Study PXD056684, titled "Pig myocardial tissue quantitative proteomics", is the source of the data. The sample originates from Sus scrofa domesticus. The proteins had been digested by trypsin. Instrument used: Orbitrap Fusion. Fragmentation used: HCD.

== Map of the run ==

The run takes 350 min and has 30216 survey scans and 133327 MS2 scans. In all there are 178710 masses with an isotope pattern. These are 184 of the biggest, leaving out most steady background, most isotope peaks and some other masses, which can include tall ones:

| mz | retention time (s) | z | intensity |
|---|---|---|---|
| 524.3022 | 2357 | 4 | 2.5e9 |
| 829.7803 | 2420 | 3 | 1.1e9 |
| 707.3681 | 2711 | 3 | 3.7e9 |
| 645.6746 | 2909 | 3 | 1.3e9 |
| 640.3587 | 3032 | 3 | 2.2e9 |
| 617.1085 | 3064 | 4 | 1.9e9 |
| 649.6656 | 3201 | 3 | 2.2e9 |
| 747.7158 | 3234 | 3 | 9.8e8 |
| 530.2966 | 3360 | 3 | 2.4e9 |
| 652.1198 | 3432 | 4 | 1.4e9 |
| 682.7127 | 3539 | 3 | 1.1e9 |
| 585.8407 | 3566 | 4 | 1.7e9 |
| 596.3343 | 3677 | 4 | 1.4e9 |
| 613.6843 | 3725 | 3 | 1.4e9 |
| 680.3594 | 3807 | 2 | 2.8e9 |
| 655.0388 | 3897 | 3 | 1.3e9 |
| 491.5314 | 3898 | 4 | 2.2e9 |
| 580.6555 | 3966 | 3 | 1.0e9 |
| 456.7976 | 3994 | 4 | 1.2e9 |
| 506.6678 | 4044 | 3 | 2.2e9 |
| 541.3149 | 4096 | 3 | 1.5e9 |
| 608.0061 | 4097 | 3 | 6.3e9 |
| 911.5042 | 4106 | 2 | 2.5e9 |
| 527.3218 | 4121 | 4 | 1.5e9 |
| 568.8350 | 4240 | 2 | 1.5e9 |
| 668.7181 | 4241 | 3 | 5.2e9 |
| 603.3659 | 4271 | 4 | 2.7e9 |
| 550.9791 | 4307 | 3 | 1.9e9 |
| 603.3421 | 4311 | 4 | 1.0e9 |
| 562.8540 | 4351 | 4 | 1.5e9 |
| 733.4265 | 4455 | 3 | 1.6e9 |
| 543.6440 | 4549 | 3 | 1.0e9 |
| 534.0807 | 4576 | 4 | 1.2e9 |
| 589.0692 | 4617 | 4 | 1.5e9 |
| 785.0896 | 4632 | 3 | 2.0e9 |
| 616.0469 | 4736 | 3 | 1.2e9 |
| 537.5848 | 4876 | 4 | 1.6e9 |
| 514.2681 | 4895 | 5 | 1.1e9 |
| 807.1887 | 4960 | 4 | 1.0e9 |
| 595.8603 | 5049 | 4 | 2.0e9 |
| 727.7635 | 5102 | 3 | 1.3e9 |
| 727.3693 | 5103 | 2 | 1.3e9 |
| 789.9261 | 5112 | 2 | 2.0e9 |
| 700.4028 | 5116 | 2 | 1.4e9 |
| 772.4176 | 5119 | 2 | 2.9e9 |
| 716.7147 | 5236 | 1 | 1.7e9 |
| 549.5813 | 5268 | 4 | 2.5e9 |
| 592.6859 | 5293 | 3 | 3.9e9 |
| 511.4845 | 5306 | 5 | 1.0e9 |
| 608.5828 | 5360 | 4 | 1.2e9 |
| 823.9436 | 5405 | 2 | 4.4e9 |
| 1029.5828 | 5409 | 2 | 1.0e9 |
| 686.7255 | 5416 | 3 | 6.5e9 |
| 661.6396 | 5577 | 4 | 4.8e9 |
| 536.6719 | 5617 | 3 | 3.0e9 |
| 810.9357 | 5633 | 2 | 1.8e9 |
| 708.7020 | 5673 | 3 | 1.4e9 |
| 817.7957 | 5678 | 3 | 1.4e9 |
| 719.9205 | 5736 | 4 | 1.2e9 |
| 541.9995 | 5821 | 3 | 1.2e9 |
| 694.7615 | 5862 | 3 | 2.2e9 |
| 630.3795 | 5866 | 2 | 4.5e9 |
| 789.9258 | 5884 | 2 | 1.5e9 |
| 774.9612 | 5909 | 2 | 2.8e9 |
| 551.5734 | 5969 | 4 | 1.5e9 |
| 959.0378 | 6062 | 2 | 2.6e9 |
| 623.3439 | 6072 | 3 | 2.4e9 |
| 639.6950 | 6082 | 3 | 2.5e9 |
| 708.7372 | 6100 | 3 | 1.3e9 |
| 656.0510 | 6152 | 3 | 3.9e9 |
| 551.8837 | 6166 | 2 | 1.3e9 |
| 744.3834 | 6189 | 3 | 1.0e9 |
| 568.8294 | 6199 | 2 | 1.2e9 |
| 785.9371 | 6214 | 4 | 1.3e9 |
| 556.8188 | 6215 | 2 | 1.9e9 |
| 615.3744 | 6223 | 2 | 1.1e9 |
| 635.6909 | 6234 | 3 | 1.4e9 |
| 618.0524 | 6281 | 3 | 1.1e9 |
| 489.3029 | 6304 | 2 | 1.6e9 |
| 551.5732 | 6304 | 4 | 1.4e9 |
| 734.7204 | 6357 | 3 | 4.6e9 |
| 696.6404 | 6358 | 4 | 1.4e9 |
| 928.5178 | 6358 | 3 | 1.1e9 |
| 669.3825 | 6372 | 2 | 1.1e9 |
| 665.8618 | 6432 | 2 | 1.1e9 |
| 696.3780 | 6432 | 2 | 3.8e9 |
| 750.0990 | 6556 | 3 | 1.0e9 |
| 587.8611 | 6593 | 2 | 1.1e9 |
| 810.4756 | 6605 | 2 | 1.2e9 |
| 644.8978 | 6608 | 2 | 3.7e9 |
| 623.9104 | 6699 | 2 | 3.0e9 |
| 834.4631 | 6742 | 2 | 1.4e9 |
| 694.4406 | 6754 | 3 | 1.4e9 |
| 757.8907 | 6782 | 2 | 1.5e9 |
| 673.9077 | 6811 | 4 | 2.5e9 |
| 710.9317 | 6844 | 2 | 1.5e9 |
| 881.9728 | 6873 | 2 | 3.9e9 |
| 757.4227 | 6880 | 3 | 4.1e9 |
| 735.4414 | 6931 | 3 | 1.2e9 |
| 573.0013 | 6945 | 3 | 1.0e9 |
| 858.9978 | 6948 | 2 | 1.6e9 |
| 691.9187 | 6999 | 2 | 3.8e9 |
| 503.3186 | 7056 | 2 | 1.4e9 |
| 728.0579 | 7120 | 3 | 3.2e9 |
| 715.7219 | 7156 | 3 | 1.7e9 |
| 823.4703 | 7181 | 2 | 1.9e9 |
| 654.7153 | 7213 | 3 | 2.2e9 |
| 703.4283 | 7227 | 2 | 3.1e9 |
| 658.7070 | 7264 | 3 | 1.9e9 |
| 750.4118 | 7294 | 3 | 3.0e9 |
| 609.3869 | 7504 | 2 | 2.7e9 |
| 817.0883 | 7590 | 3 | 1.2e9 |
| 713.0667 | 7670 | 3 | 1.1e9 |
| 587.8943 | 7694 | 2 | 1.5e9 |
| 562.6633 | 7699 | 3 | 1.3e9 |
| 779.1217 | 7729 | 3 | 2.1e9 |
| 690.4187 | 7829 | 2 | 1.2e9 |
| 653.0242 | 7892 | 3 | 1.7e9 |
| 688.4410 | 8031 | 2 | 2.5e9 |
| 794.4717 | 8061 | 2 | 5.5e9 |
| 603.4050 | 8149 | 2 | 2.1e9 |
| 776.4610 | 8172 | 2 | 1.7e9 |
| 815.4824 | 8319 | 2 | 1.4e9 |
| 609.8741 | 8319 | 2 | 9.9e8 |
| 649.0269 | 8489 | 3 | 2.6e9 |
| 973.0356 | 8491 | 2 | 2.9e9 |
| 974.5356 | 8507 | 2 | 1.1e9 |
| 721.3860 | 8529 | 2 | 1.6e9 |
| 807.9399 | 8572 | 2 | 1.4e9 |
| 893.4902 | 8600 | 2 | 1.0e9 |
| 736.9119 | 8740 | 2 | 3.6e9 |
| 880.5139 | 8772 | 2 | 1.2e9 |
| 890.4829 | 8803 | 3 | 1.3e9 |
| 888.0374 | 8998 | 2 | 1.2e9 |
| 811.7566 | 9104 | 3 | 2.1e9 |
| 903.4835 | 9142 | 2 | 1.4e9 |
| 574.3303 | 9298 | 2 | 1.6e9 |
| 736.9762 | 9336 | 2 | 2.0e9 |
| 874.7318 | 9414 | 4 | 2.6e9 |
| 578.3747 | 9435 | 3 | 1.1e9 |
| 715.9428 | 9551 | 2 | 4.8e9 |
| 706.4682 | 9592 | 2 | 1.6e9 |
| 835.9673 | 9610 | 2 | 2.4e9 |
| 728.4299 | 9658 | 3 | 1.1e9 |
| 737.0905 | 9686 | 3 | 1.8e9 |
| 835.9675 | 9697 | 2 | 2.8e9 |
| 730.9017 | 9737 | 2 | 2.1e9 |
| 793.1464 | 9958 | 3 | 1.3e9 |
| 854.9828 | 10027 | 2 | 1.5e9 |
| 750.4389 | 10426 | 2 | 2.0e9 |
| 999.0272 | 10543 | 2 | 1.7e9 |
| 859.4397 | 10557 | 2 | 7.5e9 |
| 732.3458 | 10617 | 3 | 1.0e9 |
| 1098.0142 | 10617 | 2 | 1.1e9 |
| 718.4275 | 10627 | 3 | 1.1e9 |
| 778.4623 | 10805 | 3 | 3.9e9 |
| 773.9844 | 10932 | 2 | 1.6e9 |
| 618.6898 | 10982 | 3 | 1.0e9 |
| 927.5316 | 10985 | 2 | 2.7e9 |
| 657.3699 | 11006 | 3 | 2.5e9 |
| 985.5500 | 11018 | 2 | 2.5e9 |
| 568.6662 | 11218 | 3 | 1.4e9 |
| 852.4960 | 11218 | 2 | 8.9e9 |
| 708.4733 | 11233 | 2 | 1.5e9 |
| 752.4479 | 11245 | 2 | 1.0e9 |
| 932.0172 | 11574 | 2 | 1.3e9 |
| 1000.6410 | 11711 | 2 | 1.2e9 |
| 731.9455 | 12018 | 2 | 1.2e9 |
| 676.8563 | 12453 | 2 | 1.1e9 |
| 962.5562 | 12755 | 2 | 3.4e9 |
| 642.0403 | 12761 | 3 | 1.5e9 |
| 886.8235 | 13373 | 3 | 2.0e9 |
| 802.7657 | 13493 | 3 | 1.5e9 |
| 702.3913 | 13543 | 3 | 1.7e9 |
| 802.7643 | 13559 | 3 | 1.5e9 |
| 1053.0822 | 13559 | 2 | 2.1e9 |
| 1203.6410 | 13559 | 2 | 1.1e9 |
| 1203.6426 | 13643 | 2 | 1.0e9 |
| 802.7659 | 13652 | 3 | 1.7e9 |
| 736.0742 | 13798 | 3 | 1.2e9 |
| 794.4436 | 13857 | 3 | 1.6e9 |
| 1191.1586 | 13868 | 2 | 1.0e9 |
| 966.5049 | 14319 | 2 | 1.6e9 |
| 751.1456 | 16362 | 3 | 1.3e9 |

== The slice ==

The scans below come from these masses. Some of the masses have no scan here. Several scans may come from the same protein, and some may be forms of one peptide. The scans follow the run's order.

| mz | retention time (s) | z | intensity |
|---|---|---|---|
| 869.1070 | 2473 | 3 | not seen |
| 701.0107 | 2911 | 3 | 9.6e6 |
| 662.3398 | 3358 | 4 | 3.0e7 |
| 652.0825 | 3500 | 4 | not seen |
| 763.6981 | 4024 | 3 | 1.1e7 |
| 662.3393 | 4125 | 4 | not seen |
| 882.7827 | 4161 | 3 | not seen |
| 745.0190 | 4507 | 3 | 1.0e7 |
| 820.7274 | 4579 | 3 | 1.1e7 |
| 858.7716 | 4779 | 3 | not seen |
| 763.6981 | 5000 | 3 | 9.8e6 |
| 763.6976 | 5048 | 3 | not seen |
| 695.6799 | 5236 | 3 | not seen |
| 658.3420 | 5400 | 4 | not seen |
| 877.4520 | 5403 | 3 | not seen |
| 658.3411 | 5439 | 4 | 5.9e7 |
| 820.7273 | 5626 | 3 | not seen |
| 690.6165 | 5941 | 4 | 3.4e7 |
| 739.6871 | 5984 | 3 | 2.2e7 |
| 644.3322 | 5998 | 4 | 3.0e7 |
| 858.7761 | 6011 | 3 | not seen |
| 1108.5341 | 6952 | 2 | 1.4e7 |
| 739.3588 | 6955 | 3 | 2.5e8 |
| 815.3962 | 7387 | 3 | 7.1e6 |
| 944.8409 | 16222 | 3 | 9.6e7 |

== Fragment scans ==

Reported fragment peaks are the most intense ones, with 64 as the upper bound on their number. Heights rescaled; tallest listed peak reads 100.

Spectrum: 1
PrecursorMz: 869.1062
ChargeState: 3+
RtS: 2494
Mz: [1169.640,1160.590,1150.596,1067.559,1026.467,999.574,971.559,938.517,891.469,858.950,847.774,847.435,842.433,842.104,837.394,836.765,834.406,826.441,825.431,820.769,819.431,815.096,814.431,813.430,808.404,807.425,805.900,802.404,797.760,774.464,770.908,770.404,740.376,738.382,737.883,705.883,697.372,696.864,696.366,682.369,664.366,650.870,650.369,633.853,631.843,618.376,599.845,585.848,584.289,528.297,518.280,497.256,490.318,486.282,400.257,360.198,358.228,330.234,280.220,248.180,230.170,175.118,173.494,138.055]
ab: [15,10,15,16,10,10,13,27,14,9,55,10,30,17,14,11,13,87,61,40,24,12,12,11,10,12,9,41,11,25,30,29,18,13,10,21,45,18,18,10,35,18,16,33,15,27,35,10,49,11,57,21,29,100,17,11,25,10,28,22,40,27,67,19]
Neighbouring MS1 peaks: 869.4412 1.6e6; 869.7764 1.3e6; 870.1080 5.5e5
Fragment assignments: y1 +R (175.118); y3 +AN (360.198); y4 +H (497.256); y5 +S (584.289); y6 +L (697.372); y7 +Q (825.431); y8 +I (938.517); y9 +E (1067.559); b5++ (518.280); b7++ +LN (631.843); b8++ +E (696.366); b10++ +M[Oxidation]E (834.406); y7-H2O (807.425); y7-NH3 (808.404); y10-CH4SO (1150.596); b5-CH4SO (971.559); parent-CH4SO+++ (847.774); cleaved tag (230.170); b8++ isotope (696.864)
Putative IDs:
1. [TMT6plex]-K[TMT6plex]M[Oxidation]EGDLNEM[Oxidation]EIQLSHANR [0.99]

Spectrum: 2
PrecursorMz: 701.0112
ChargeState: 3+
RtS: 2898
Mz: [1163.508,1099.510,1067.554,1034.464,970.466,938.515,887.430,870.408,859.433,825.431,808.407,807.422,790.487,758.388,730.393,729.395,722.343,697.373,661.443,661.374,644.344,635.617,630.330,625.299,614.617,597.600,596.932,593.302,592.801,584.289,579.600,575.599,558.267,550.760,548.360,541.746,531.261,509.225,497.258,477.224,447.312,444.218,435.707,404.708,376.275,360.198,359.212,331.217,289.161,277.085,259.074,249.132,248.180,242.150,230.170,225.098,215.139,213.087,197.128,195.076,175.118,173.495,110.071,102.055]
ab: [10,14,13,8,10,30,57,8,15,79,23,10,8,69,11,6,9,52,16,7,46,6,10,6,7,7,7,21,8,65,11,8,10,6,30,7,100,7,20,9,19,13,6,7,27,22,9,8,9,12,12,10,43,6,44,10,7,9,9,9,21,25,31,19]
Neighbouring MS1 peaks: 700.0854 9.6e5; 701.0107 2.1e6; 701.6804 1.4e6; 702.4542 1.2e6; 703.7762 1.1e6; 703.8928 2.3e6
Relative to scan 1, this peptide measures about 504.28 Da lighter. The peaks in common include that scan's y1, y3, y4, y5, y6, y7, y8 and y9.
Fragment assignments: y1 +R (175.118); y2 +N (289.161); y3 +A (360.198); y4 +H (497.258); y4++ (249.132); y5 +S (584.289); y6 +L (697.373); y7 +Q (825.431); y8 +I (938.515); y9 +E (1067.554); b1 +[TMT6plex]-E (359.212); b3 +GD (531.261); b4 +L (644.344); b5 +N (758.388); b6 +E (887.430); b7 +M[Oxidation] (1034.464); b8 +E (1163.508); y7-H2O (807.422); y7-NH3 (808.407); y7-NH3++ (404.708); b6-NH3 (870.408); b7-CH4SO (970.466); b8-CH4SO (1099.510); a1 (331.217); a5 (730.393); a6 (859.433); int. SH (225.098); int. IQ (242.150); int. EM[Oxidation]-H2O (259.074); int. EM[Oxidation] (277.085); immonium E (102.055); immonium H (110.071); cleaved tag (230.170)
Putative IDs:
1. [TMT6plex]-EGDLNEM[Oxidation]EIQLSHANR [0.99]

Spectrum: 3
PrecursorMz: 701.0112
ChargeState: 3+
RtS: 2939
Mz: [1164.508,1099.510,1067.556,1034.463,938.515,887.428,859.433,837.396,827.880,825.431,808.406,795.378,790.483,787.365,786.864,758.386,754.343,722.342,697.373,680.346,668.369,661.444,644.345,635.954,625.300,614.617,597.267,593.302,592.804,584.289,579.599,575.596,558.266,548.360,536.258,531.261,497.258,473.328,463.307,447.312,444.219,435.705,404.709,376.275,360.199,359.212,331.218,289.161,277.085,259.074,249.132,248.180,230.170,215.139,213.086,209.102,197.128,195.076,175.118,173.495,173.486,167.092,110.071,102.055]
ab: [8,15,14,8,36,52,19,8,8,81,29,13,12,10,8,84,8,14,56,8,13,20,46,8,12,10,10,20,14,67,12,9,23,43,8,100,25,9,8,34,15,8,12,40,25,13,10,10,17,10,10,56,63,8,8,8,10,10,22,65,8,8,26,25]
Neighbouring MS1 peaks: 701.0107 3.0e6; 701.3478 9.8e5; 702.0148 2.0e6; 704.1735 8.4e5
The same precursor as scan 2. Recurring here: scan 2's y3, y4, y4++, y5, y6, y7, y8 and y9.
Fragment assignments: y1 +R (175.118); y2 +N (289.161); y3 +A (360.199); y4 +H (497.258); y4++ (249.132); y5 +S (584.289); y6 +L (697.373); y7 +Q (825.431); y8 +I (938.515); y9 +E (1067.556); b1 +[TMT6plex]-E (359.212); b3 +GD (531.261); b4 +L (644.345); b5 +N (758.386); b6 +E (887.428); b7 +M[Oxidation] (1034.463); y6-NH3 (680.346); y7-NH3 (808.406); y7-NH3++ (404.709); b8-CH4SO (1099.510); a1 (331.218); a6 (859.433); int. HA (209.102); int. EM[Oxidation]-H2O (259.074); int. EM[Oxidation] (277.085); immonium E (102.055); immonium H (110.071); cleaved tag (230.170)
Putative IDs:
1. [TMT6plex]-EGDLNEM[Oxidation]EIQLSHANR [0.99]

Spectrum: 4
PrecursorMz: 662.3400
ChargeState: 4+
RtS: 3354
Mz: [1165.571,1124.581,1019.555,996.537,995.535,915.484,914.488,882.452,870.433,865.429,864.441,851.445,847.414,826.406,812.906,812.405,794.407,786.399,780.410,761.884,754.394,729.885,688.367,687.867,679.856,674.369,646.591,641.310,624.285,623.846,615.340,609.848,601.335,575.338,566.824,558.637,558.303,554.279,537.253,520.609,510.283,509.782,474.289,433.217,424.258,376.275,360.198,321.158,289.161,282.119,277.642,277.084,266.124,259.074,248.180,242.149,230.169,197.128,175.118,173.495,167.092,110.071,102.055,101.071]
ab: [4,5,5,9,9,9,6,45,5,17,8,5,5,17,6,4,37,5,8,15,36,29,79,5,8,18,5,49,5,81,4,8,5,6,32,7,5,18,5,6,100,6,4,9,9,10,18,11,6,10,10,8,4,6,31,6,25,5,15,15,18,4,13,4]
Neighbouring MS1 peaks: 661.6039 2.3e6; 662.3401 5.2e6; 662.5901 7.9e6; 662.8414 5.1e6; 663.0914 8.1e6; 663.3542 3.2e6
Against scan 2, the neutral mass is about 545.32 Da heavier. The peaks in common include that scan's y1, y2 and y3.
Fragment assignments: y1 +R (175.118); y2 +N (289.161); y3 +A (360.198); y4 +H[Carbamidomethyl] (554.279); y4++ (277.642); y5 +S (641.310); y5++ (321.158); y6 +L (754.394); y7 +Q (882.452); y8 +I (995.535); y9 +E (1124.581); b3++ +[TMT6plex]-K[TMT6plex]ME (424.258); b5 +GD (1019.555); b5++ (510.283); b6++ +L (566.824); b7++ +N (623.846); b8++ +E (688.367); b9++ +M[Oxidation] (761.884); b10++ +E (826.406); y4-NH3 (537.253); y5-NH3 (624.285); y7-H2O (864.441); y7-NH3 (865.429); y7-NH3++ (433.217); b8-NH3++ (679.856); int. IQ (242.149); int. EM[Oxidation]-H2O (259.074); int. H[Carbamidomethyl]A (266.124); int. EM[Oxidation] (277.084); int. SH[Carbamidomethyl] (282.119); immonium Q (101.071); immonium E (102.055); immonium H (110.071); cleaved tag (230.169); y8 isotope (996.537)
Putative IDs:
1. [TMT6plex]-K[TMT6plex]MEGDLNEM[Oxidation]EIQLSH[Carbamidomethyl]ANR [0.90]

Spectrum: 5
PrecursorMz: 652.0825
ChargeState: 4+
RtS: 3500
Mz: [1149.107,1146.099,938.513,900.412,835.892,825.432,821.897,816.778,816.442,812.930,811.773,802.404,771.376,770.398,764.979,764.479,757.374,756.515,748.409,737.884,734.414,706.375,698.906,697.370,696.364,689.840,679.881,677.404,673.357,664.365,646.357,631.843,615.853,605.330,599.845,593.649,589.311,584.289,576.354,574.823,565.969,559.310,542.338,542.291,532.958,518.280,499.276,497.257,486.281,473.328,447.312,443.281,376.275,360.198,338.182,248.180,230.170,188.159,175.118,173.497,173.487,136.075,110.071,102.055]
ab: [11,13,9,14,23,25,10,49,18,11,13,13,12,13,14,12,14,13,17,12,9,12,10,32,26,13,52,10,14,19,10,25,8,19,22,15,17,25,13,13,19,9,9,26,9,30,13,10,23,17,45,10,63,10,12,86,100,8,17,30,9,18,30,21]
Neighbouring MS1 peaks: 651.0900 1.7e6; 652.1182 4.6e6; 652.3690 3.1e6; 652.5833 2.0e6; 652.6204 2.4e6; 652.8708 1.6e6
The same neutral mass as scan 1, in a different charge state, but 17 min later. Shared peaks include scan 1's b8++, y1, y3, y4, y5, y6, y7 and y8.
Fragment assignments: y1 +R (175.118); y3 +AN (360.198); y4 +H (497.257); y5 +S (584.289); y6 +L (697.370); y7 +Q (825.432); y8 +I (938.513); b5++ (518.280); b6++ +L (574.823); b7++ +N (631.843); b8++ +E (696.364); immonium E (102.055); immonium H (110.071); cleaved tag (230.170)
Putative IDs:
1. [TMT6plex]-K[TMT6plex]M[Oxidation]EGDLNEM[Oxidation]EIQLSHANR [0.99]

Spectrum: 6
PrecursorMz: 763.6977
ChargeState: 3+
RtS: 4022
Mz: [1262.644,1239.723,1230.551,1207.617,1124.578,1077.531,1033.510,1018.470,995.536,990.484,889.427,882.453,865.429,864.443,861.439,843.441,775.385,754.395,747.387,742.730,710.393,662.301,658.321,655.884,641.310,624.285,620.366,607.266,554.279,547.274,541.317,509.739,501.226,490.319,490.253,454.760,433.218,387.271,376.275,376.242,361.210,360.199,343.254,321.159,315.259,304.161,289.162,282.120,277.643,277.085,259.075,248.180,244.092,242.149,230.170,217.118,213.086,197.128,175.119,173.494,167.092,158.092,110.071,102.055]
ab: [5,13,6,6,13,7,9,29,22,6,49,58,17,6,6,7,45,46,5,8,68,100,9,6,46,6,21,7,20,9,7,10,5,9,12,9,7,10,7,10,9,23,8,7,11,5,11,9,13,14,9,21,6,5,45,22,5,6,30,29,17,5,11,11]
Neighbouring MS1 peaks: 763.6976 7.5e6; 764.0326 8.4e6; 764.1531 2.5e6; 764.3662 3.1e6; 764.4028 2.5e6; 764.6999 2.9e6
Against scan 2, the neutral mass is about 188.06 Da heavier. Recurring here: that scan's y1, y2 and y3. Shifted by that mass: that scan's b1 to 547.274 (b3 here).
Fragment assignments: y1 +R (175.119); y2 +N (289.162); y3 +A (360.199); y4 +H[Carbamidomethyl] (554.279); y4++ (277.643); y5 +S (641.310); y5++ (321.159); y6 +L (754.395); y7 +Q (882.453); y8 +I (995.536); y9 +E (1124.578); b1 +[TMT6plex]-M (361.210); b2 +E (490.253); b3 +G (547.274); b4 +D (662.301); b5 +L (775.385); b6 +N (889.427); b7 +E (1018.470); y1-NH3 (158.092); y5-NH3 (624.285); y7-H2O (864.443); y7-NH3 (865.429); y7-NH3++ (433.218); y10-CH4SO (1207.617); b9-CH4SO (1230.551); a5 (747.387); int. IQ (242.149); int. NE (244.092); int. EM[Oxidation]-H2O (259.075); int. EM[Oxidation] (277.085); int. SH[Carbamidomethyl] (282.120); immonium E (102.055); immonium H (110.071); cleaved tag (230.170)
Putative IDs:
1. [TMT6plex]-MEGDLNEM[Oxidation]EIQLSH[Carbamidomethyl]ANR [0.90]

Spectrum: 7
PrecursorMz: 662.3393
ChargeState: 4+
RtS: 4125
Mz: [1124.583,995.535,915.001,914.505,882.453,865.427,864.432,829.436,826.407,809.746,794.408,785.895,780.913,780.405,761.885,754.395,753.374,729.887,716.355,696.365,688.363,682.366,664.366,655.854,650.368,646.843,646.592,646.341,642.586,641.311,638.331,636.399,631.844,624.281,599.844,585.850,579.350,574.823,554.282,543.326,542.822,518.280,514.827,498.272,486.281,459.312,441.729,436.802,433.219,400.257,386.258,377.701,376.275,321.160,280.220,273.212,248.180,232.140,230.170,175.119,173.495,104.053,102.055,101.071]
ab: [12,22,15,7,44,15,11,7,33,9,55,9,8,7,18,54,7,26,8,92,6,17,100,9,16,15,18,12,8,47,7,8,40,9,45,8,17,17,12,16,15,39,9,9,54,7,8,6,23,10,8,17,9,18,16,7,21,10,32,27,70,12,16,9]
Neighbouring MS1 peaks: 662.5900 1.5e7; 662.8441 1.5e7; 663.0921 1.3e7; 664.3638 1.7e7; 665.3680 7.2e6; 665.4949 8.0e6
Same precursor as scan 4, but 13 min later. A modification may sit on another residue here, which would move the fragments between the two sites. Recurring here: that scan's y1, y4, y5, y5++, y6, y7, y8 and y9.
Fragment assignments: y1 +R (175.119); y4 +H[Carbamidomethyl]AN (554.282); y5 +S (641.311); y5++ (321.160); y6 +L (754.395); y6++ (377.701); y7 +Q (882.453); y7++ (441.729); y8 +I (995.535); y8++ (498.272); y9 +E (1124.583); b5++ (518.280); b6++ +L (574.823); b7++ +N (631.844); b8++ +E (696.365); b9++ +M (761.885); b10++ +E (826.407); y5-NH3 (624.281); y7-NH3 (865.427); y7-NH3++ (433.219); b9-NH3++ (753.374); parent-CH4SO++++ (646.341); immonium Q (101.071); immonium E (102.055); immonium M (104.053); cleaved tag (230.170); parent-CH4SO++++ isotope (646.592); parent-CH4SO++++ 2nd isotope (646.843)
Putative IDs:
1. [TMT6plex]-K[TMT6plex]M[Oxidation]EGDLNEMEIQLSH[Carbamidomethyl]ANR [0.70]
2. something else [0.30]

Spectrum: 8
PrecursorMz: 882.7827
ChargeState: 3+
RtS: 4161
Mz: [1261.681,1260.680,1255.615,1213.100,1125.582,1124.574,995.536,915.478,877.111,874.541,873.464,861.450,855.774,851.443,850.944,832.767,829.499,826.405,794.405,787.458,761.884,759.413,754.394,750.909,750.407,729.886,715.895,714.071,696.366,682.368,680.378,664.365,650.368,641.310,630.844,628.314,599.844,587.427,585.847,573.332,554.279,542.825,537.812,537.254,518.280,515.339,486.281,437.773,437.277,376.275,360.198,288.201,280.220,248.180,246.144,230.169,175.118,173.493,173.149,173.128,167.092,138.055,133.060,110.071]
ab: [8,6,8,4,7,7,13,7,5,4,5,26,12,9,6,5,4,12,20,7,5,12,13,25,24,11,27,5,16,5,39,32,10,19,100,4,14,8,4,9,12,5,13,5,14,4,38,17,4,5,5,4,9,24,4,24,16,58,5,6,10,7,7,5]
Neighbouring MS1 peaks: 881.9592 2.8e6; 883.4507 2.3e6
Same neutral mass as scan 4, at another charge, but 13 min later. A modification may sit on another residue here, which would move the fragments between the two sites. Shared peaks include scan 4's b10++, y1, y3, y4, y5, y6, y8 and y9.
Fragment assignments: y1 +R (175.118); y3 +AN (360.198); y4 +H[Carbamidomethyl] (554.279); y5 +S (641.310); y6 +L (754.394); y8 +IQ (995.536); y9 +E (1124.574); y10 +M (1255.615); y10++ (628.314); b1 +[TMT6plex]-K[TMT6plex] (587.427); b5++ (518.280); b8++ +LNE (696.366); b9++ +M (761.884); b10++ +E (826.405); y4-NH3 (537.254); parent-CH4SO+++ (861.450); parent-NH3+++ (877.111); immonium H (110.071); cleaved tag (230.169); y9 isotope (1125.582)
Putative IDs:
1. [TMT6plex]-K[TMT6plex]M[Oxidation]EGDLNEMEIQLSH[Carbamidomethyl]ANR [0.75]
2. something else [0.25]

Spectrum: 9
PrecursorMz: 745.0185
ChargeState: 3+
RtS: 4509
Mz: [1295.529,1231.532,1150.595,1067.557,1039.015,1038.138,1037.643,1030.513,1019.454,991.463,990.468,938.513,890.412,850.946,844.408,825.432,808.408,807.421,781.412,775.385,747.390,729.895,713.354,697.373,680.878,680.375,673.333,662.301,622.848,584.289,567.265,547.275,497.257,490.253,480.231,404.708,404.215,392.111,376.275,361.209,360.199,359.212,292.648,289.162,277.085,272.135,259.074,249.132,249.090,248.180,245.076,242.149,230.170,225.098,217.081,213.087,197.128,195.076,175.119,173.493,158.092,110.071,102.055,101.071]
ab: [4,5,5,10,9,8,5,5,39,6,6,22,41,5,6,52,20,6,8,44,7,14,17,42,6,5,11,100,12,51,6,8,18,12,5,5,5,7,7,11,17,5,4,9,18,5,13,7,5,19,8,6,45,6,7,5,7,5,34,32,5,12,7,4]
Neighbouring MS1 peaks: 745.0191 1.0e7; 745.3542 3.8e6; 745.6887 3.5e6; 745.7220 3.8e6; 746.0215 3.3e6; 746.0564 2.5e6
Against scan 6, this peptide measures about 56.04 Da lighter. Shared peaks include that scan's b1, b2, b3, b4, b5, y1, y2 and y3.
Fragment assignments: y1 +R (175.119); y2 +N (289.162); y3 +A (360.199); y4 +H (497.257); y4++ (249.132); y5 +S (584.289); y5++ (292.648); y6 +L (697.373); y7 +Q (825.432); y8 +I (938.513); y9 +E (1067.557); b1 +[TMT6plex]-M (361.209); b2 +E (490.253); b3 +G (547.275); b4 +D (662.301); b5 +L (775.385); b6 +N[Deamidated] (890.412); b7 +E (1019.454); b9 +M[Oxidation]E (1295.529); y1-NH3 (158.092); y2-NH3 (272.135); y4-NH3 (480.231); y5-NH3 (567.265); y7-H2O (807.421); y7-NH3 (808.408); y7-H2O++ (404.215); y7-NH3++ (404.708); y10-CH4SO (1150.595); b9-CH4SO (1231.532); a5 (747.390); a7 (991.463); int. N[Deamidated]E-CO (217.081); int. SH (225.098); int. IQ (242.149); int. N[Deamidated]E (245.076); int. EM[Oxidation]-CO (249.090); int. EM[Oxidation]-H2O (259.074); int. EM[Oxidation] (277.085); int. N[Deamidated]EM[Oxidation] (392.111); immonium Q (101.071); immonium E (102.055); immonium H (110.071); cleaved tag (230.170)
Putative IDs:
1. [TMT6plex]-MEGDLN[Deamidated]EM[Oxidation]EIQLSHANR [0.99]

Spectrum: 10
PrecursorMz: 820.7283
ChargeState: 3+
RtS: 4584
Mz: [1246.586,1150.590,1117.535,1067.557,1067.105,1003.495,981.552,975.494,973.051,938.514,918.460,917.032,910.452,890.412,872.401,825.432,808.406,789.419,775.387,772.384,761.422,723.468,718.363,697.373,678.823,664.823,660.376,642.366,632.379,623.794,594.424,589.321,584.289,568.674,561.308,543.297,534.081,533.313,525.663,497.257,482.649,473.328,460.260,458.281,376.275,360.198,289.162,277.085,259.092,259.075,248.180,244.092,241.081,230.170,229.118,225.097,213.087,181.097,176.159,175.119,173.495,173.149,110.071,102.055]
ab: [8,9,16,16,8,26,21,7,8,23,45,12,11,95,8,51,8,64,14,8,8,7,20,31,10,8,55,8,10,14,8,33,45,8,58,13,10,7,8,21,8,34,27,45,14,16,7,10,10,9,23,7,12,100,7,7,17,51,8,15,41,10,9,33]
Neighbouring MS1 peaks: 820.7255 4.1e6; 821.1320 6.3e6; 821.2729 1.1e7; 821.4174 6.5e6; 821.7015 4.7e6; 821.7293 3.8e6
Compared with scan 1, this peptide measures about 145.13 Da lighter. Recurring here: scan 1's y1, y3, y4, y5, y6, y7, y8 and y9. Shifted by that mass, divided by the ion's charge: scan 1's b8++ to 623.794.
Fragment assignments: y1 +R (175.119); y2 +N (289.162); y3 +A (360.198); y4 +H (497.257); y5 +S (584.289); y6 +L (697.373); y7 +Q (825.432); y8 +I (938.514); y9 +E (1067.557); b1 +[TMT6plex]-K[Succinyl] (458.281); b2 +M (589.321); b3 +E (718.363); b4 +G (775.387); b5 +D (890.412); b6 +L (1003.495); b7 +N (1117.535); b8 +E (1246.586); b8++ (623.794); y7-NH3 (808.406); y10-CH4SO (1150.590); b5-H2O (872.401); a6 (975.494); immonium E (102.055); immonium H (110.071); cleaved tag (230.170)
Putative IDs:
1. [TMT6plex]-K[Succinyl]MEGDLNEM[Oxidation]EIQLSHANR [0.90]

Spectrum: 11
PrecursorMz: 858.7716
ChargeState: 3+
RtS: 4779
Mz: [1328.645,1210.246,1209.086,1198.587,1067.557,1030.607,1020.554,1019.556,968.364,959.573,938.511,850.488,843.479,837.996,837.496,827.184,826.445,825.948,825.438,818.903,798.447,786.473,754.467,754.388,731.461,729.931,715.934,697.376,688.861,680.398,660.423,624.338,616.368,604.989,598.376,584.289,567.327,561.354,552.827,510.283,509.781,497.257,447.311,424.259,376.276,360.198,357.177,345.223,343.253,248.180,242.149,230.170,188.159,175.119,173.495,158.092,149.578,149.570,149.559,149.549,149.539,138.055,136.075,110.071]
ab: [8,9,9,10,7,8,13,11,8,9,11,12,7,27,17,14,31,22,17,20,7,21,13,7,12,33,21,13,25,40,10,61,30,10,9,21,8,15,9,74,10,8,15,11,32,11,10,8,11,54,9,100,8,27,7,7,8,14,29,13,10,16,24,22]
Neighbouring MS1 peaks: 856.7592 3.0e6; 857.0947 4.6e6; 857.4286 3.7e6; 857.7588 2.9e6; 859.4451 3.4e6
Against scan 1, the neutral mass is about 31.00 Da lighter. The peaks in common include that scan's y1, y3, y4, y5, y6, y7, y8 and y9. Shifted by that mass, divided by the ion's charge: that scan's b10++ to 818.903.
Fragment assignments: y1 +R (175.119); y3 +AN (360.198); y4 +H (497.257); y5 +S (584.289); y6 +L (697.376); y7 +Q (825.438); y8 +I (938.511); y9 +E (1067.557); y10 +M (1198.587); b3++ +[TMT6plex]-K[TMT6plex]ME (424.259); b5 +GD (1019.556); b5++ (510.283); b7++ +LN[Deamidated] (624.338); b8++ +E (688.861); b9++ +M (754.388); b10++ +E (818.903); y1-NH3 (158.092); immonium H (110.071); cleaved tag (230.170); b5 isotope (1020.554)
Putative IDs:
1. [TMT6plex]-K[TMT6plex]MEGDLN[Deamidated]EMEIQLSHANR [0.95]

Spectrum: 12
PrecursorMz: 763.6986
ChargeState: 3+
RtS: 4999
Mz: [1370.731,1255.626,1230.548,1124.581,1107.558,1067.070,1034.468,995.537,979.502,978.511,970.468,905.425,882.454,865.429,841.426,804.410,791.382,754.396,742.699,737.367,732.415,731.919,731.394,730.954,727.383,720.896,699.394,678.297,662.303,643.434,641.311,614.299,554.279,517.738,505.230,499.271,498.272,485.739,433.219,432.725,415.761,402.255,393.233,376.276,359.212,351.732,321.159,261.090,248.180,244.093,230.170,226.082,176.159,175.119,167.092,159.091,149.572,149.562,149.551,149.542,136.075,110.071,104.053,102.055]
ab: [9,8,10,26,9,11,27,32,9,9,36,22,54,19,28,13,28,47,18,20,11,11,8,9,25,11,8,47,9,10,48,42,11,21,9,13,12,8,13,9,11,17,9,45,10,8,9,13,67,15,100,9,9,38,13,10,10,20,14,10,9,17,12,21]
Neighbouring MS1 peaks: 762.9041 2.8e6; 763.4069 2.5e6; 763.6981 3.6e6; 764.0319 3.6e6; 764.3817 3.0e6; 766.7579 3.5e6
The same precursor as scan 6, but 16 min later. A modification may sit on another residue here, which would move the fragments between the two sites. The peaks in common include that scan's y1, y4, y5, y5++, y6, y7, y8 and y9.
Fragment assignments: y1 +R (175.119); y4 +H[Carbamidomethyl]AN (554.279); y5 +S (641.311); y5++ (321.159); y6 +L (754.396); y7 +Q (882.454); y8 +I (995.537); y8++ (498.272); y9 +E (1124.581); y10 +M (1255.626); b4 (678.297); b5 +L (791.382); b6 +N (905.425); b7 +E (1034.468); y6-NH3 (737.367); y7-NH3 (865.429); y7-H2O++ (432.725); y7-NH3++ (433.219); y8-NH3 (978.511); y9-NH3 (1107.558); b3-CH4SO (499.271); b4-CH4SO (614.299); b5-CH4SO (727.383); b6-CH4SO (841.426); b7-CH4SO (970.468); b9-CH4SO (1230.548); int. NE-H2O (226.082); int. NE (244.093); int. EM (261.090); immonium E (102.055); immonium M (104.053); immonium H (110.071); cleaved tag (230.170)
Putative IDs:
1. [TMT6plex]-M[Oxidation]EGDLNEMEIQLSH[Carbamidomethyl]ANR [0.70]
2. something else [0.30]

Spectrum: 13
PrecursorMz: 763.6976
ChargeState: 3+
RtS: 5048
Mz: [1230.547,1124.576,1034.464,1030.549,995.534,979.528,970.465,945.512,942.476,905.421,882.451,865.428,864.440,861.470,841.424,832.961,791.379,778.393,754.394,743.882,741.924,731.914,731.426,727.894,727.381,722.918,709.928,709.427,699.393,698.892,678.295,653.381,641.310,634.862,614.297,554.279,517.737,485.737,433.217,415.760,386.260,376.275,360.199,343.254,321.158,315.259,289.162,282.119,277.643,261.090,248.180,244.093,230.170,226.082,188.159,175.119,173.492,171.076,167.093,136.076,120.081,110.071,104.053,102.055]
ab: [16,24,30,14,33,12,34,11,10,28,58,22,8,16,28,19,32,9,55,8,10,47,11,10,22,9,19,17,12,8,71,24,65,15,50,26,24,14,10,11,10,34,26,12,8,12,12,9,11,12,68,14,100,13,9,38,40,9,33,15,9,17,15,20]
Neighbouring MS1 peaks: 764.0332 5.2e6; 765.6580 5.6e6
Same precursor as scan 6, but 17 min later. A modification may sit on another residue here, which would move the fragments between the two sites. Shared peaks include scan 6's y4, y4++, y5, y5++, y6, y7, y8 and y9.
Fragment assignments: y1 +R (175.119); y2 +N (289.162); y3 +A (360.199); y4 +H[Carbamidomethyl] (554.279); y4++ (277.643); y5 +S (641.310); y5++ (321.158); y6 +L (754.394); y7 +Q (882.451); y8 +I (995.534); y9 +E (1124.576); b4 (678.295); b5 +L (791.379); b6 +N (905.421); b7 +E (1034.464); y7-H2O (864.440); y7-NH3 (865.428); y7-NH3++ (433.217); b4-CH4SO (614.297); b5-CH4SO (727.381); b6-CH4SO (841.424); b7-CH4SO (970.465); b9-CH4SO (1230.547); immonium E (102.055); immonium M (104.053); immonium H (110.071); cleaved tag (230.170)
Putative IDs:
1. [TMT6plex]-M[Oxidation]EGDLNEMEIQLSH[Carbamidomethyl]ANR [0.90]

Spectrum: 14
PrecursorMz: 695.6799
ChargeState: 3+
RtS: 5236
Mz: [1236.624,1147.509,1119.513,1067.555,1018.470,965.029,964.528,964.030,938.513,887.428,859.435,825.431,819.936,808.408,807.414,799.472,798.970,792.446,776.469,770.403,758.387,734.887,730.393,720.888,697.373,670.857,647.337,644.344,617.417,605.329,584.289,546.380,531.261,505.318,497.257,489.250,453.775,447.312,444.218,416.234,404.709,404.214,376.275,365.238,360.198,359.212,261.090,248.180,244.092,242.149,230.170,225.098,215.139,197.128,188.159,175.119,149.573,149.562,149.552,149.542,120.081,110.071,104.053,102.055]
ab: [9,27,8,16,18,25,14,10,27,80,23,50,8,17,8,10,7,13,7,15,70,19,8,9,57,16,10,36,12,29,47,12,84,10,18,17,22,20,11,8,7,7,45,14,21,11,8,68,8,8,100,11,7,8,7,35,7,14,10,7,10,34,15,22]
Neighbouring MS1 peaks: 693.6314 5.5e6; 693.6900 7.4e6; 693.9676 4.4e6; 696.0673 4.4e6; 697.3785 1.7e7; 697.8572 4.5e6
Compared with scan 2, this peptide measures about 15.99 Da lighter. The peaks in common include that scan's y1, y3, y4, y5, y6, y7, y8 and y9. Shifted by that mass: scan 2's b7 to 1018.470, b8 to 1147.509.
Fragment assignments: y1 +R (175.119); y3 +AN (360.198); y4 +H (497.257); y5 +S (584.289); y6 +L (697.373); y7 +Q (825.431); y8 +I (938.513); y9 +E (1067.555); b1 +[TMT6plex]-E (359.212); b2 +G (416.234); b3 +D (531.261); b4 +L (644.344); b5 +N (758.387); b6 +E (887.428); b7 +M (1018.470); b8 +E (1147.509); y7-H2O (807.414); y7-NH3 (808.408); y7-H2O++ (404.214); y7-NH3++ (404.709); a5 (730.393); a6 (859.435); a8 (1119.513); int. SH (225.098); int. IQ (242.149); int. NE (244.092); int. EM (261.090); immonium E (102.055); immonium M (104.053); immonium H (110.071); cleaved tag (230.170)
Putative IDs:
1. [TMT6plex]-EGDLNEMEIQLSHANR [0.99]

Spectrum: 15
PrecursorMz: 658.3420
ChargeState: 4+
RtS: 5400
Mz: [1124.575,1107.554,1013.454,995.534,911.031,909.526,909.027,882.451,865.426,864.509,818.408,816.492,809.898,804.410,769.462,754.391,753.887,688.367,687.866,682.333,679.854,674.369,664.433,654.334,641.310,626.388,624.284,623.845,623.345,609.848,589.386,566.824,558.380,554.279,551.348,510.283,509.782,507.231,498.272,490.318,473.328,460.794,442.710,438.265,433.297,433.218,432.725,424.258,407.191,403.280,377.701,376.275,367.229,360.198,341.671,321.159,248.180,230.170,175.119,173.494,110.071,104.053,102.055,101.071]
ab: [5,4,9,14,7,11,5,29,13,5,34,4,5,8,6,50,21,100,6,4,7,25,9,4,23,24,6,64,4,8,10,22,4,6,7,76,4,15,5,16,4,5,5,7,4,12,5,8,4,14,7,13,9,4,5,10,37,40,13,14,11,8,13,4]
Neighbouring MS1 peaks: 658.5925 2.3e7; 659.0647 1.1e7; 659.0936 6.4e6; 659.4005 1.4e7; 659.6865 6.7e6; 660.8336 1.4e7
Compared with scan 4, the neutral mass is about 15.99 Da lighter. Recurring here: scan 4's y3, y4, y5, y5++, y6, y7, y8 and y9. Moved by the same mass, divided by the ion's charge: that scan's b9++ to 753.887, b10++ to 818.408.
Fragment assignments: y1 +R (175.119); y3 +AN (360.198); y4 +H[Carbamidomethyl] (554.279); y5 +S (641.310); y5++ (321.159); y6 +L (754.391); y6++ (377.701); y7 +Q (882.451); y8 +I (995.534); y8++ (498.272); y9 +E (1124.575); b3++ +[TMT6plex]-K[TMT6plex]ME (424.258); b5++ +GD (510.283); b6++ +L (566.824); b7++ +N (623.845); b8++ +E (688.367); b9++ +M (753.887); b10++ +E (818.408); y5-NH3 (624.284); y7-NH3 (865.426); y7-H2O++ (432.725); y7-NH3++ (433.218); y9-NH3 (1107.554); y17-H2O++ (1013.454); b8-NH3++ (679.854); b10-NH3++ (809.898); immonium Q (101.071); immonium E (102.055); immonium M (104.053); immonium H (110.071); cleaved tag (230.170)
Putative IDs:
1. [TMT6plex]-K[TMT6plex]MEGDLNEMEIQLSH[Carbamidomethyl]ANR [0.75]
2. something else [0.25]

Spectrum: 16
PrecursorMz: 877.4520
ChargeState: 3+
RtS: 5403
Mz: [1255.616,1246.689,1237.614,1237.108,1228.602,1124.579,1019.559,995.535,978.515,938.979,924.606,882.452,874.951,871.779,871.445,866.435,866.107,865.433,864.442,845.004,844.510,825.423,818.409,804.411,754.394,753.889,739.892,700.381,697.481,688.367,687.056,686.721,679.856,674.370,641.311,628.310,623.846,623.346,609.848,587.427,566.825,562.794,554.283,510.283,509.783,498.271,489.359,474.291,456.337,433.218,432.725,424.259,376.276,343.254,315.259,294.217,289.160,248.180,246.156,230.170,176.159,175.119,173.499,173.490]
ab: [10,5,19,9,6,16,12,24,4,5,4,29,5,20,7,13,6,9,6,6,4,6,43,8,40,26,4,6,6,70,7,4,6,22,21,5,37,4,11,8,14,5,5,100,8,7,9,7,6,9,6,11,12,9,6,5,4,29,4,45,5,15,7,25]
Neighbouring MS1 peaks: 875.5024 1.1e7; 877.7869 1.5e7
Compared with scan 4, this peptide measures about 16.00 Da lighter. Recurring here: that scan's y1, y2, y4, y5, y6, y7, y8 and y9. Shifted by that mass, divided by the ion's charge: scan 4's b9++ to 753.889, b10++ to 818.409.
Fragment assignments: y1 +R (175.119); y2 +N (289.160); y4 +H[Carbamidomethyl]A (554.283); y5 +S (641.311); y6 +L (754.394); y7 +Q (882.452); y8 +I (995.535); y8++ (498.271); y9 +E (1124.579); y9++ (562.794); y10 +M (1255.616); y10++ (628.310); b1 +[TMT6plex]-K[TMT6plex] (587.427); b1++ (294.217); b3++ +ME (424.259); b5 +GD (1019.559); b5++ (510.283); b6++ +L (566.825); b7 +N (1246.689); b7++ (623.846); b8++ +E (688.367); b9++ +M (753.889); b10++ +E (818.409); b11++ +I (874.951); b12++ +Q (938.979); y7-H2O (864.442); y7-NH3 (865.433); y7-H2O++ (432.725); y7-NH3++ (433.218); y8-NH3 (978.515); y10-H2O (1237.614); b8-NH3++ (679.856); b11-NH3++ (866.435); parent-H2O+++ (871.445); parent-NH3+++ (871.779); cleaved tag (230.170)
Putative IDs:
1. [TMT6plex]-K[TMT6plex]MEGDLNEMEIQLSH[Carbamidomethyl]ANR [0.75]
2. something else [0.25]

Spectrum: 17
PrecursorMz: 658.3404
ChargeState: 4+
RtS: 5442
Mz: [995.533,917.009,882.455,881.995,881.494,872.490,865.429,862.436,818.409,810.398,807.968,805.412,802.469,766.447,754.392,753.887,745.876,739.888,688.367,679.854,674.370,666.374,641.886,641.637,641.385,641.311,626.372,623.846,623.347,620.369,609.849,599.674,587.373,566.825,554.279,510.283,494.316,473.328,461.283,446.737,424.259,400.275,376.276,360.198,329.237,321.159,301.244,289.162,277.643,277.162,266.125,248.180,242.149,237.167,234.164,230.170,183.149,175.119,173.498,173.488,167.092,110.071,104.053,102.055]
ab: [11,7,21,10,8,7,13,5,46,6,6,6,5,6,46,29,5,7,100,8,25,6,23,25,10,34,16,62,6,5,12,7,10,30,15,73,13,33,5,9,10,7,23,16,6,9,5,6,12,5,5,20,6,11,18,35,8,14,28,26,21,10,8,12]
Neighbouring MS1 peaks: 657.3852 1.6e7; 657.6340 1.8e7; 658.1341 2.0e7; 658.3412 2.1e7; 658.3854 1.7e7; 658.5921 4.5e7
Against scan 4, this peptide measures about 16.00 Da lighter. The peaks in common include scan 4's y3, y4, y4++, y5, y5++, y6, y7 and y8. Shifted by that mass, divided by the ion's charge: that scan's b9++ to 753.887, b10++ to 818.409.
Fragment assignments: y1 +R (175.119); y2 +N (289.162); y3 +A (360.198); y4 +H[Carbamidomethyl] (554.279); y4++ (277.643); y5 +S (641.311); y5++ (321.159); y6 +L (754.392); y7 +Q (882.455); y8 +I (995.533); b3++ +[TMT6plex]-K[TMT6plex]ME (424.259); b5++ +GD (510.283); b6++ +L (566.825); b7++ +N (623.846); b8++ +E (688.367); b9++ +M (753.887); b10++ +E (818.409); y7-NH3 (865.429); b8-NH3++ (679.854); int. IQ (242.149); int. H[Carbamidomethyl]A (266.125); immonium E (102.055); immonium M (104.053); immonium H (110.071); cleaved tag (230.170)
Putative IDs:
1. [TMT6plex]-K[TMT6plex]MEGDLNEMEIQLSH[Carbamidomethyl]ANR [0.90]

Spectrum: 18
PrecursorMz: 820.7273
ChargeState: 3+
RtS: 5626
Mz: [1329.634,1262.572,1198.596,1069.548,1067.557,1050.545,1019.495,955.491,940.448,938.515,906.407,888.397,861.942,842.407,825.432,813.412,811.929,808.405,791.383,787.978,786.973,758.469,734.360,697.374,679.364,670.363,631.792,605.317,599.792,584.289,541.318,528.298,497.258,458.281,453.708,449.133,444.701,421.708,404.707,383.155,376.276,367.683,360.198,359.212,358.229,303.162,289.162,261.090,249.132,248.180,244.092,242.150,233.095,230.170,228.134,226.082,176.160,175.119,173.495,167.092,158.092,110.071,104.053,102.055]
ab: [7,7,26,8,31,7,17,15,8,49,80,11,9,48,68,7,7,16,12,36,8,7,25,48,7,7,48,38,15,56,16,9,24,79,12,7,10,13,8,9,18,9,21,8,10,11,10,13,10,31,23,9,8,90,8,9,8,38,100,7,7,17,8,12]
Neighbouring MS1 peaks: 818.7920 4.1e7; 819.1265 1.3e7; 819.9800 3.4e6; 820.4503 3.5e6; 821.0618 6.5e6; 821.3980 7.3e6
Same precursor as scan 10, but 17 min later. A modification may sit on another residue here, which would move the fragments between the two sites. The peaks in common include that scan's y2, y3, y4, y5, y6, y7, y8 and y9.
Fragment assignments: y1 +R (175.119); y2 +N (289.162); y3 +A (360.198); y4 +H (497.258); y4++ (249.132); y5 +S (584.289); y6 +L (697.374); y7 +Q (825.432); y8 +I (938.515); y9 +E (1067.557); y10 +M (1198.596); b1 +[TMT6plex]-K[Succinyl] (458.281); b2 +M[Oxidation] (605.317); b2++ (303.162); b3 +E (734.360); b3++ (367.683); b4 +G (791.383); b5 +D (906.407); b5++ (453.708); b6 +L (1019.495); b8 +NE (1262.572); b8++ (631.792); y1-NH3 (158.092); y6-H2O (679.364); y7-NH3 (808.405); y7-NH3++ (404.707); b2-CH4SO (541.318); b3-CH4SO (670.363); b5-CH4SO (842.407); b5-H2O (888.397); b5-H2O++ (444.701); b6-CH4SO (955.491); int. NE-H2O (226.082); int. LN (228.134); int. EM-CO (233.095); int. IQ (242.150); int. NE (244.092); int. EM (261.090); int. M[Oxidation]EGD (449.133); immonium E (102.055); immonium M (104.053); immonium H (110.071); cleaved tag (230.170)
Putative IDs:
1. [TMT6plex]-K[Succinyl]M[Oxidation]EGDLNEMEIQLSHANR [0.90]

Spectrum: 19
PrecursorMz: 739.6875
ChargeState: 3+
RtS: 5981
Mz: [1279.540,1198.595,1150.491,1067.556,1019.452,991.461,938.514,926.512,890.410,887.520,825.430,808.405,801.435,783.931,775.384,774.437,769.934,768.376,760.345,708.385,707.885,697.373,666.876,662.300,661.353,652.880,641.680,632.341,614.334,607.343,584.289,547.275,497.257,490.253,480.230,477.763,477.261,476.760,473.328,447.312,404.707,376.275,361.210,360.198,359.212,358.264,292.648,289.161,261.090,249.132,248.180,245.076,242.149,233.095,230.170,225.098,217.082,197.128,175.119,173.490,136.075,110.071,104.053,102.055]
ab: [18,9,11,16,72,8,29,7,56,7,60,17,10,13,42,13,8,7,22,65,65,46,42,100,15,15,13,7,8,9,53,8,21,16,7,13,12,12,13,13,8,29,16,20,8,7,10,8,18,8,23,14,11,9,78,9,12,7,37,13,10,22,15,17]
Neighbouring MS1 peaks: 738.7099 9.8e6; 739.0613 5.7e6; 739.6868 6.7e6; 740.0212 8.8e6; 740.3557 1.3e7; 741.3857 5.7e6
Against scan 9, this peptide measures about 15.99 Da lighter. Shared peaks include scan 9's y4, y4++, y5, y5++, y6, y7, y8 and y9. Shifted by that mass: that scan's b9 to 1279.540.
Fragment assignments: y1 +R (175.119); y2 +N (289.161); y3 +A (360.198); y4 +H (497.257); y4++ (249.132); y5 +S (584.289); y5++ (292.648); y6 +L (697.373); y7 +Q (825.430); y8 +I (938.514); y9 +E (1067.556); y10 +M (1198.595); b1 +[TMT6plex]-M (361.210); b2 +E (490.253); b3 +G (547.275); b4 +D (662.300); b5 +L (775.384); b6 +N[Deamidated] (890.410); b7 +E (1019.452); b8 +M (1150.491); b9 +E (1279.540); y4-NH3 (480.230); y7-NH3 (808.405); y7-NH3++ (404.707); a7 (991.461); int. N[Deamidated]E-CO (217.082); int. SH (225.098); int. EM-CO (233.095); int. IQ (242.149); int. N[Deamidated]E (245.076); int. EM (261.090); immonium E (102.055); immonium M (104.053); immonium H (110.071); cleaved tag (230.170)
Putative IDs:
1. [TMT6plex]-MEGDLN[Deamidated]EMEIQLSHANR [0.99]

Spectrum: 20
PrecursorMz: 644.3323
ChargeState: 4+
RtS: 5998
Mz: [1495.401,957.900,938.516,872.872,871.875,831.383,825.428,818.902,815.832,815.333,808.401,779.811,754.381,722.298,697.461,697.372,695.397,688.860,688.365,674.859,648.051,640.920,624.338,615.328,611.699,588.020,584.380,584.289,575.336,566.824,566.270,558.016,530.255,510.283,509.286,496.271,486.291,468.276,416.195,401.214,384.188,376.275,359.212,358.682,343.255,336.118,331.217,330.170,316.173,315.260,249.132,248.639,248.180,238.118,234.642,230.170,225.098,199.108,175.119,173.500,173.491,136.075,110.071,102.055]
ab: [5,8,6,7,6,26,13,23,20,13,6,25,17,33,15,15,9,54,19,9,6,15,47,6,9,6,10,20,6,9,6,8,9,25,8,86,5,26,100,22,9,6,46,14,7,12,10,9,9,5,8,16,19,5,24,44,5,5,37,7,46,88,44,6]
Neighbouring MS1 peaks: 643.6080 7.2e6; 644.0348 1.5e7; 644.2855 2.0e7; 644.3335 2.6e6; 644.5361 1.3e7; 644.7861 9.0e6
The same neutral mass as scan 11, at another charge, but 20 min later. Recurring here: scan 11's b8++, b9++, b10++, y1, y5, y6, y7 and y8.
Fragment assignments: y1 +R (175.119); y4++ +HAN (249.132); y5 +S (584.289); y6 +L (697.372); y7 +Q (825.428); y8 +I (938.516); b5++ (510.283); b6++ +L (566.824); b7++ +N[Deamidated] (624.338); b8++ +E (688.860); b9++ +M (754.381); b10++ +E (818.902); y7-NH3 (808.401); b7-H2O++ (615.328); immonium E (102.055); immonium H (110.071); cleaved tag (230.170)
Putative IDs:
1. [TMT6plex]-K[TMT6plex]MEGDLN[Deamidated]EMEIQLSHANR [0.99]

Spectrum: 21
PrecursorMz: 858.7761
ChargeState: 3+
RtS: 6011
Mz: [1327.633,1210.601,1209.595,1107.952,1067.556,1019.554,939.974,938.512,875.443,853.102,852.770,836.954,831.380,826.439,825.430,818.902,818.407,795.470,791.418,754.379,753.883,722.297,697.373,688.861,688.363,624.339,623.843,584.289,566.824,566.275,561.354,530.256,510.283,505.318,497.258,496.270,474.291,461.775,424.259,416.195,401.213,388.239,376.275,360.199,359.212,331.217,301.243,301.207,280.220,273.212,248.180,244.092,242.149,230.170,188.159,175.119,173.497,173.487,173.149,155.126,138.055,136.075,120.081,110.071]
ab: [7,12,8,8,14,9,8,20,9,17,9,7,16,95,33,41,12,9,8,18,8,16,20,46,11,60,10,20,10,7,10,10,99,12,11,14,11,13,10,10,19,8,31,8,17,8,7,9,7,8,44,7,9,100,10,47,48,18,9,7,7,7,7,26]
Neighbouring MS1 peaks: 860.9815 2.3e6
The same neutral mass as scan 20, at another charge and at about the same time. The peaks in common include that scan's b8++, b9++, b10++, y1, y5, y6, y7 and y8.
Fragment assignments: y1 +R (175.119); y3 +AN (360.199); y4 +H (497.258); y5 +S (584.289); y6 +L (697.373); y7 +Q (825.430); y8 +I (938.512); y9 +E (1067.556); y11 +EM (1327.633); b3++ +[TMT6plex]-K[TMT6plex]ME (424.259); b5 +GD (1019.554); b5++ (510.283); b6++ +L (566.824); b7++ +N[Deamidated] (624.339); b8++ +E (688.861); b9++ +M (754.379); b10++ +E (818.902); b11++ +I (875.443); y5-H2O (566.275); parent-H2O+++ (852.770); parent-NH3+++ (853.102); int. IQ (242.149); immonium H (110.071); cleaved tag (230.170)
Putative IDs:
1. [TMT6plex]-K[TMT6plex]MEGDLN[Deamidated]EMEIQLSHANR [0.98]

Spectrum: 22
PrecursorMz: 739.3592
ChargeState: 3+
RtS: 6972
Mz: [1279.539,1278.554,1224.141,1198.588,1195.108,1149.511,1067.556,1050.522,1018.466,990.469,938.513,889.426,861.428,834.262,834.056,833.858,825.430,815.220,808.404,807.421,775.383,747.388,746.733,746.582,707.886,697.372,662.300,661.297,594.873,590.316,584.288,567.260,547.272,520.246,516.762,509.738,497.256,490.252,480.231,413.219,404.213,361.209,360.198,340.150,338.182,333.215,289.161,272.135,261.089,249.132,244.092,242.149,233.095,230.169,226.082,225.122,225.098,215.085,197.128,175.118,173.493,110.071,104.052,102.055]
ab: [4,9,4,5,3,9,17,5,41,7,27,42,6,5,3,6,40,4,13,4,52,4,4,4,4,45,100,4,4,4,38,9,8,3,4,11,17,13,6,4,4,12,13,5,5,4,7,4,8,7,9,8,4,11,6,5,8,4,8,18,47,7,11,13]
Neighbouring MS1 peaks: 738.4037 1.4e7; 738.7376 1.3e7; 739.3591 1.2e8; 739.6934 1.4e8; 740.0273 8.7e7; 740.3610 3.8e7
Against scan 19, the neutral mass is about 0.98 Da lighter. The peaks in common include that scan's y4, y4++, y5, y6, y7, y8, y9 and y10. Moved by the same mass: that scan's b6 to 889.426, b7 to 1018.466, b8 to 1149.511, b9 to 1278.554.
Fragment assignments: y1 +R (175.118); y2 +N (289.161); y3 +A (360.198); y4 +H (497.256); y4++ (249.132); y5 +S (584.288); y6 +L (697.372); y7 +Q (825.430); y7++ (413.219); y8 +I (938.513); y9 +E (1067.556); y10 +M (1198.588); b1 +[TMT6plex]-M (361.209); b2 +E (490.252); b3 +G (547.272); b4 +D (662.300); b5 +L (775.383); b6 +N (889.426); b7 +E (1018.466); b8 +M (1149.511); b9 +E (1278.554); y2-NH3 (272.135); y4-NH3 (480.231); y5-NH3 (567.260); y7-H2O (807.421); y7-NH3 (808.404); y7-H2O++ (404.213); y9-NH3 (1050.522); a1 (333.215); a5 (747.388); a6 (861.428); a7 (990.469); int. SH (225.098); int. NE-H2O (226.082); int. EM-CO (233.095); int. IQ (242.149); int. NE (244.092); int. EM (261.089); int. LSH (338.182); immonium E (102.055); immonium M (104.052); immonium H (110.071); cleaved tag (230.169)
Putative IDs:
1. [TMT6plex]-MEGDLNEMEIQLSHANR [0.99]

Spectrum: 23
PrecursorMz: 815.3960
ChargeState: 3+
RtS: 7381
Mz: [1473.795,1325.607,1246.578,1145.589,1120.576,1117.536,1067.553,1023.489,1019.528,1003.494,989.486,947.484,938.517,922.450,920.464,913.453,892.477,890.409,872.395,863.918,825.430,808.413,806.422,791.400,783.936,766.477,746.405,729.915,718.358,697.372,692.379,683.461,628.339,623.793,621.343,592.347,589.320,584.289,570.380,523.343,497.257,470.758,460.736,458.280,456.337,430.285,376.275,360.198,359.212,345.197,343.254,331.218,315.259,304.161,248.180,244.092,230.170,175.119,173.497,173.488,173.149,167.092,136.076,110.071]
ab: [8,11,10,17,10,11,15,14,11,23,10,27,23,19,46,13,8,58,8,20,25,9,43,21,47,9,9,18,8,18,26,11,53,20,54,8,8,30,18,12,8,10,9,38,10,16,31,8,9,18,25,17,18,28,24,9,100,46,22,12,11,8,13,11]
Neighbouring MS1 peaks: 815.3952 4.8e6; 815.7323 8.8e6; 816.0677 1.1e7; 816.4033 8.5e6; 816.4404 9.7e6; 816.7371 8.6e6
Against scan 18, this peptide measures about 15.99 Da lighter. The peaks in common include scan 18's y1, y3, y4, y5, y6, y7, y8 and y9. Shifted by that mass: scan 18's b2 to 589.320, b3 to 718.358, b5 to 890.409, b6 to 1003.494, b8 to 1246.578.
Fragment assignments: y1 +R (175.119); y3 +AN (360.198); y4 +H (497.257); y5 +S (584.289); y6 +L (697.372); y7 +Q (825.430); y8 +I (938.517); y9 +E (1067.553); y15++ (863.918); b1 +[TMT6plex]-K[Succinyl] (458.280); b2 +M (589.320); b3 +E (718.358); b5 +GD (890.409); b6 +L (1003.494); b7 +N (1117.536); b8 +E (1246.578); b8++ (623.793); b5-H2O (872.395); a1 (430.285); immonium H (110.071); cleaved tag (230.170)
Putative IDs:
1. [TMT6plex]-K[Succinyl]MEGDLNEMEIQLSHANR [0.90]

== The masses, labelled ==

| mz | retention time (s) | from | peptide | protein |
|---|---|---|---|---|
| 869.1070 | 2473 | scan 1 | [TMT6plex]-K[TMT6plex]M[Oxidation]EGDLNEM[Oxidation]EIQLSHANR | MYH7 |
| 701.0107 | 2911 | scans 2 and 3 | [TMT6plex]-EGDLNEM[Oxidation]EIQLSHANR | MYH7 |
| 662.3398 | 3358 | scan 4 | [TMT6plex]-K[TMT6plex]MEGDLNEM[Oxidation]EIQLSH[Carbamidomethyl]ANR | MYH7 |
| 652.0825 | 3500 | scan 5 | [TMT6plex]-K[TMT6plex]M[Oxidation]EGDLNEM[Oxidation]EIQLSHANR | MYH7 |
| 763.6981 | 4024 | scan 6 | [TMT6plex]-MEGDLNEM[Oxidation]EIQLSH[Carbamidomethyl]ANR | MYH7 |
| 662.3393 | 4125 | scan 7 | [TMT6plex]-K[TMT6plex]M[Oxidation]EGDLNEMEIQLSH[Carbamidomethyl]ANR (uncertain) | MYH7, if the peptide is right |
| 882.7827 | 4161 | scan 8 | [TMT6plex]-K[TMT6plex]M[Oxidation]EGDLNEMEIQLSH[Carbamidomethyl]ANR (uncertain) | MYH7, if the peptide is right |
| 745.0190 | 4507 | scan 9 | [TMT6plex]-MEGDLN[Deamidated]EM[Oxidation]EIQLSHANR | MYH7 |
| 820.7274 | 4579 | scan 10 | [TMT6plex]-K[Succinyl]MEGDLNEM[Oxidation]EIQLSHANR | MYH7 |
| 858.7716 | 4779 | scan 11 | [TMT6plex]-K[TMT6plex]MEGDLN[Deamidated]EMEIQLSHANR | MYH7 |
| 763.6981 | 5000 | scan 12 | [TMT6plex]-M[Oxidation]EGDLNEMEIQLSH[Carbamidomethyl]ANR (uncertain) | MYH7, if the peptide is right |
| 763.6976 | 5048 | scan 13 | [TMT6plex]-M[Oxidation]EGDLNEMEIQLSH[Carbamidomethyl]ANR | MYH7 |
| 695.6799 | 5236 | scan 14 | [TMT6plex]-EGDLNEMEIQLSHANR | MYH7 |
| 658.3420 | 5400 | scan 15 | [TMT6plex]-K[TMT6plex]MEGDLNEMEIQLSH[Carbamidomethyl]ANR (uncertain) | MYH7, if the peptide is right |
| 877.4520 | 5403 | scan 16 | [TMT6plex]-K[TMT6plex]MEGDLNEMEIQLSH[Carbamidomethyl]ANR (uncertain) | MYH7, if the peptide is right |
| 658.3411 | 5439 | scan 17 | [TMT6plex]-K[TMT6plex]MEGDLNEMEIQLSH[Carbamidomethyl]ANR | MYH7 |
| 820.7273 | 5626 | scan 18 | [TMT6plex]-K[Succinyl]M[Oxidation]EGDLNEMEIQLSHANR | MYH7 |
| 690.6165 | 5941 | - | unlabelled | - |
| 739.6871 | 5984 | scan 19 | [TMT6plex]-MEGDLN[Deamidated]EMEIQLSHANR | MYH7 |
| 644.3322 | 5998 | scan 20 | [TMT6plex]-K[TMT6plex]MEGDLN[Deamidated]EMEIQLSHANR | MYH7 |
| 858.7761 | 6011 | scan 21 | [TMT6plex]-K[TMT6plex]MEGDLN[Deamidated]EMEIQLSHANR | MYH7 |
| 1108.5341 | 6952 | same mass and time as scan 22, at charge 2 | [TMT6plex]-MEGDLNEMEIQLSHANR | MYH7 |
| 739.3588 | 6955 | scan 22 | [TMT6plex]-MEGDLNEMEIQLSHANR | MYH7 |
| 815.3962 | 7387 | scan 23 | [TMT6plex]-K[Succinyl]MEGDLNEMEIQLSHANR | MYH7 |
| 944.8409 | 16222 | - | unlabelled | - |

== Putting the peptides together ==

- Scans 1, 2, 3, 4, 5, 6, 9, 10, 11, 13, 14, 17, 18, 19, 20, 21, 22 and 23: 3 peptides of Myosin-7 (MYH7, P79293). These scans cover residues 1617-1634 of its 1935 residues. Scans 7, 8, 12, 15 and 16 may belong here too.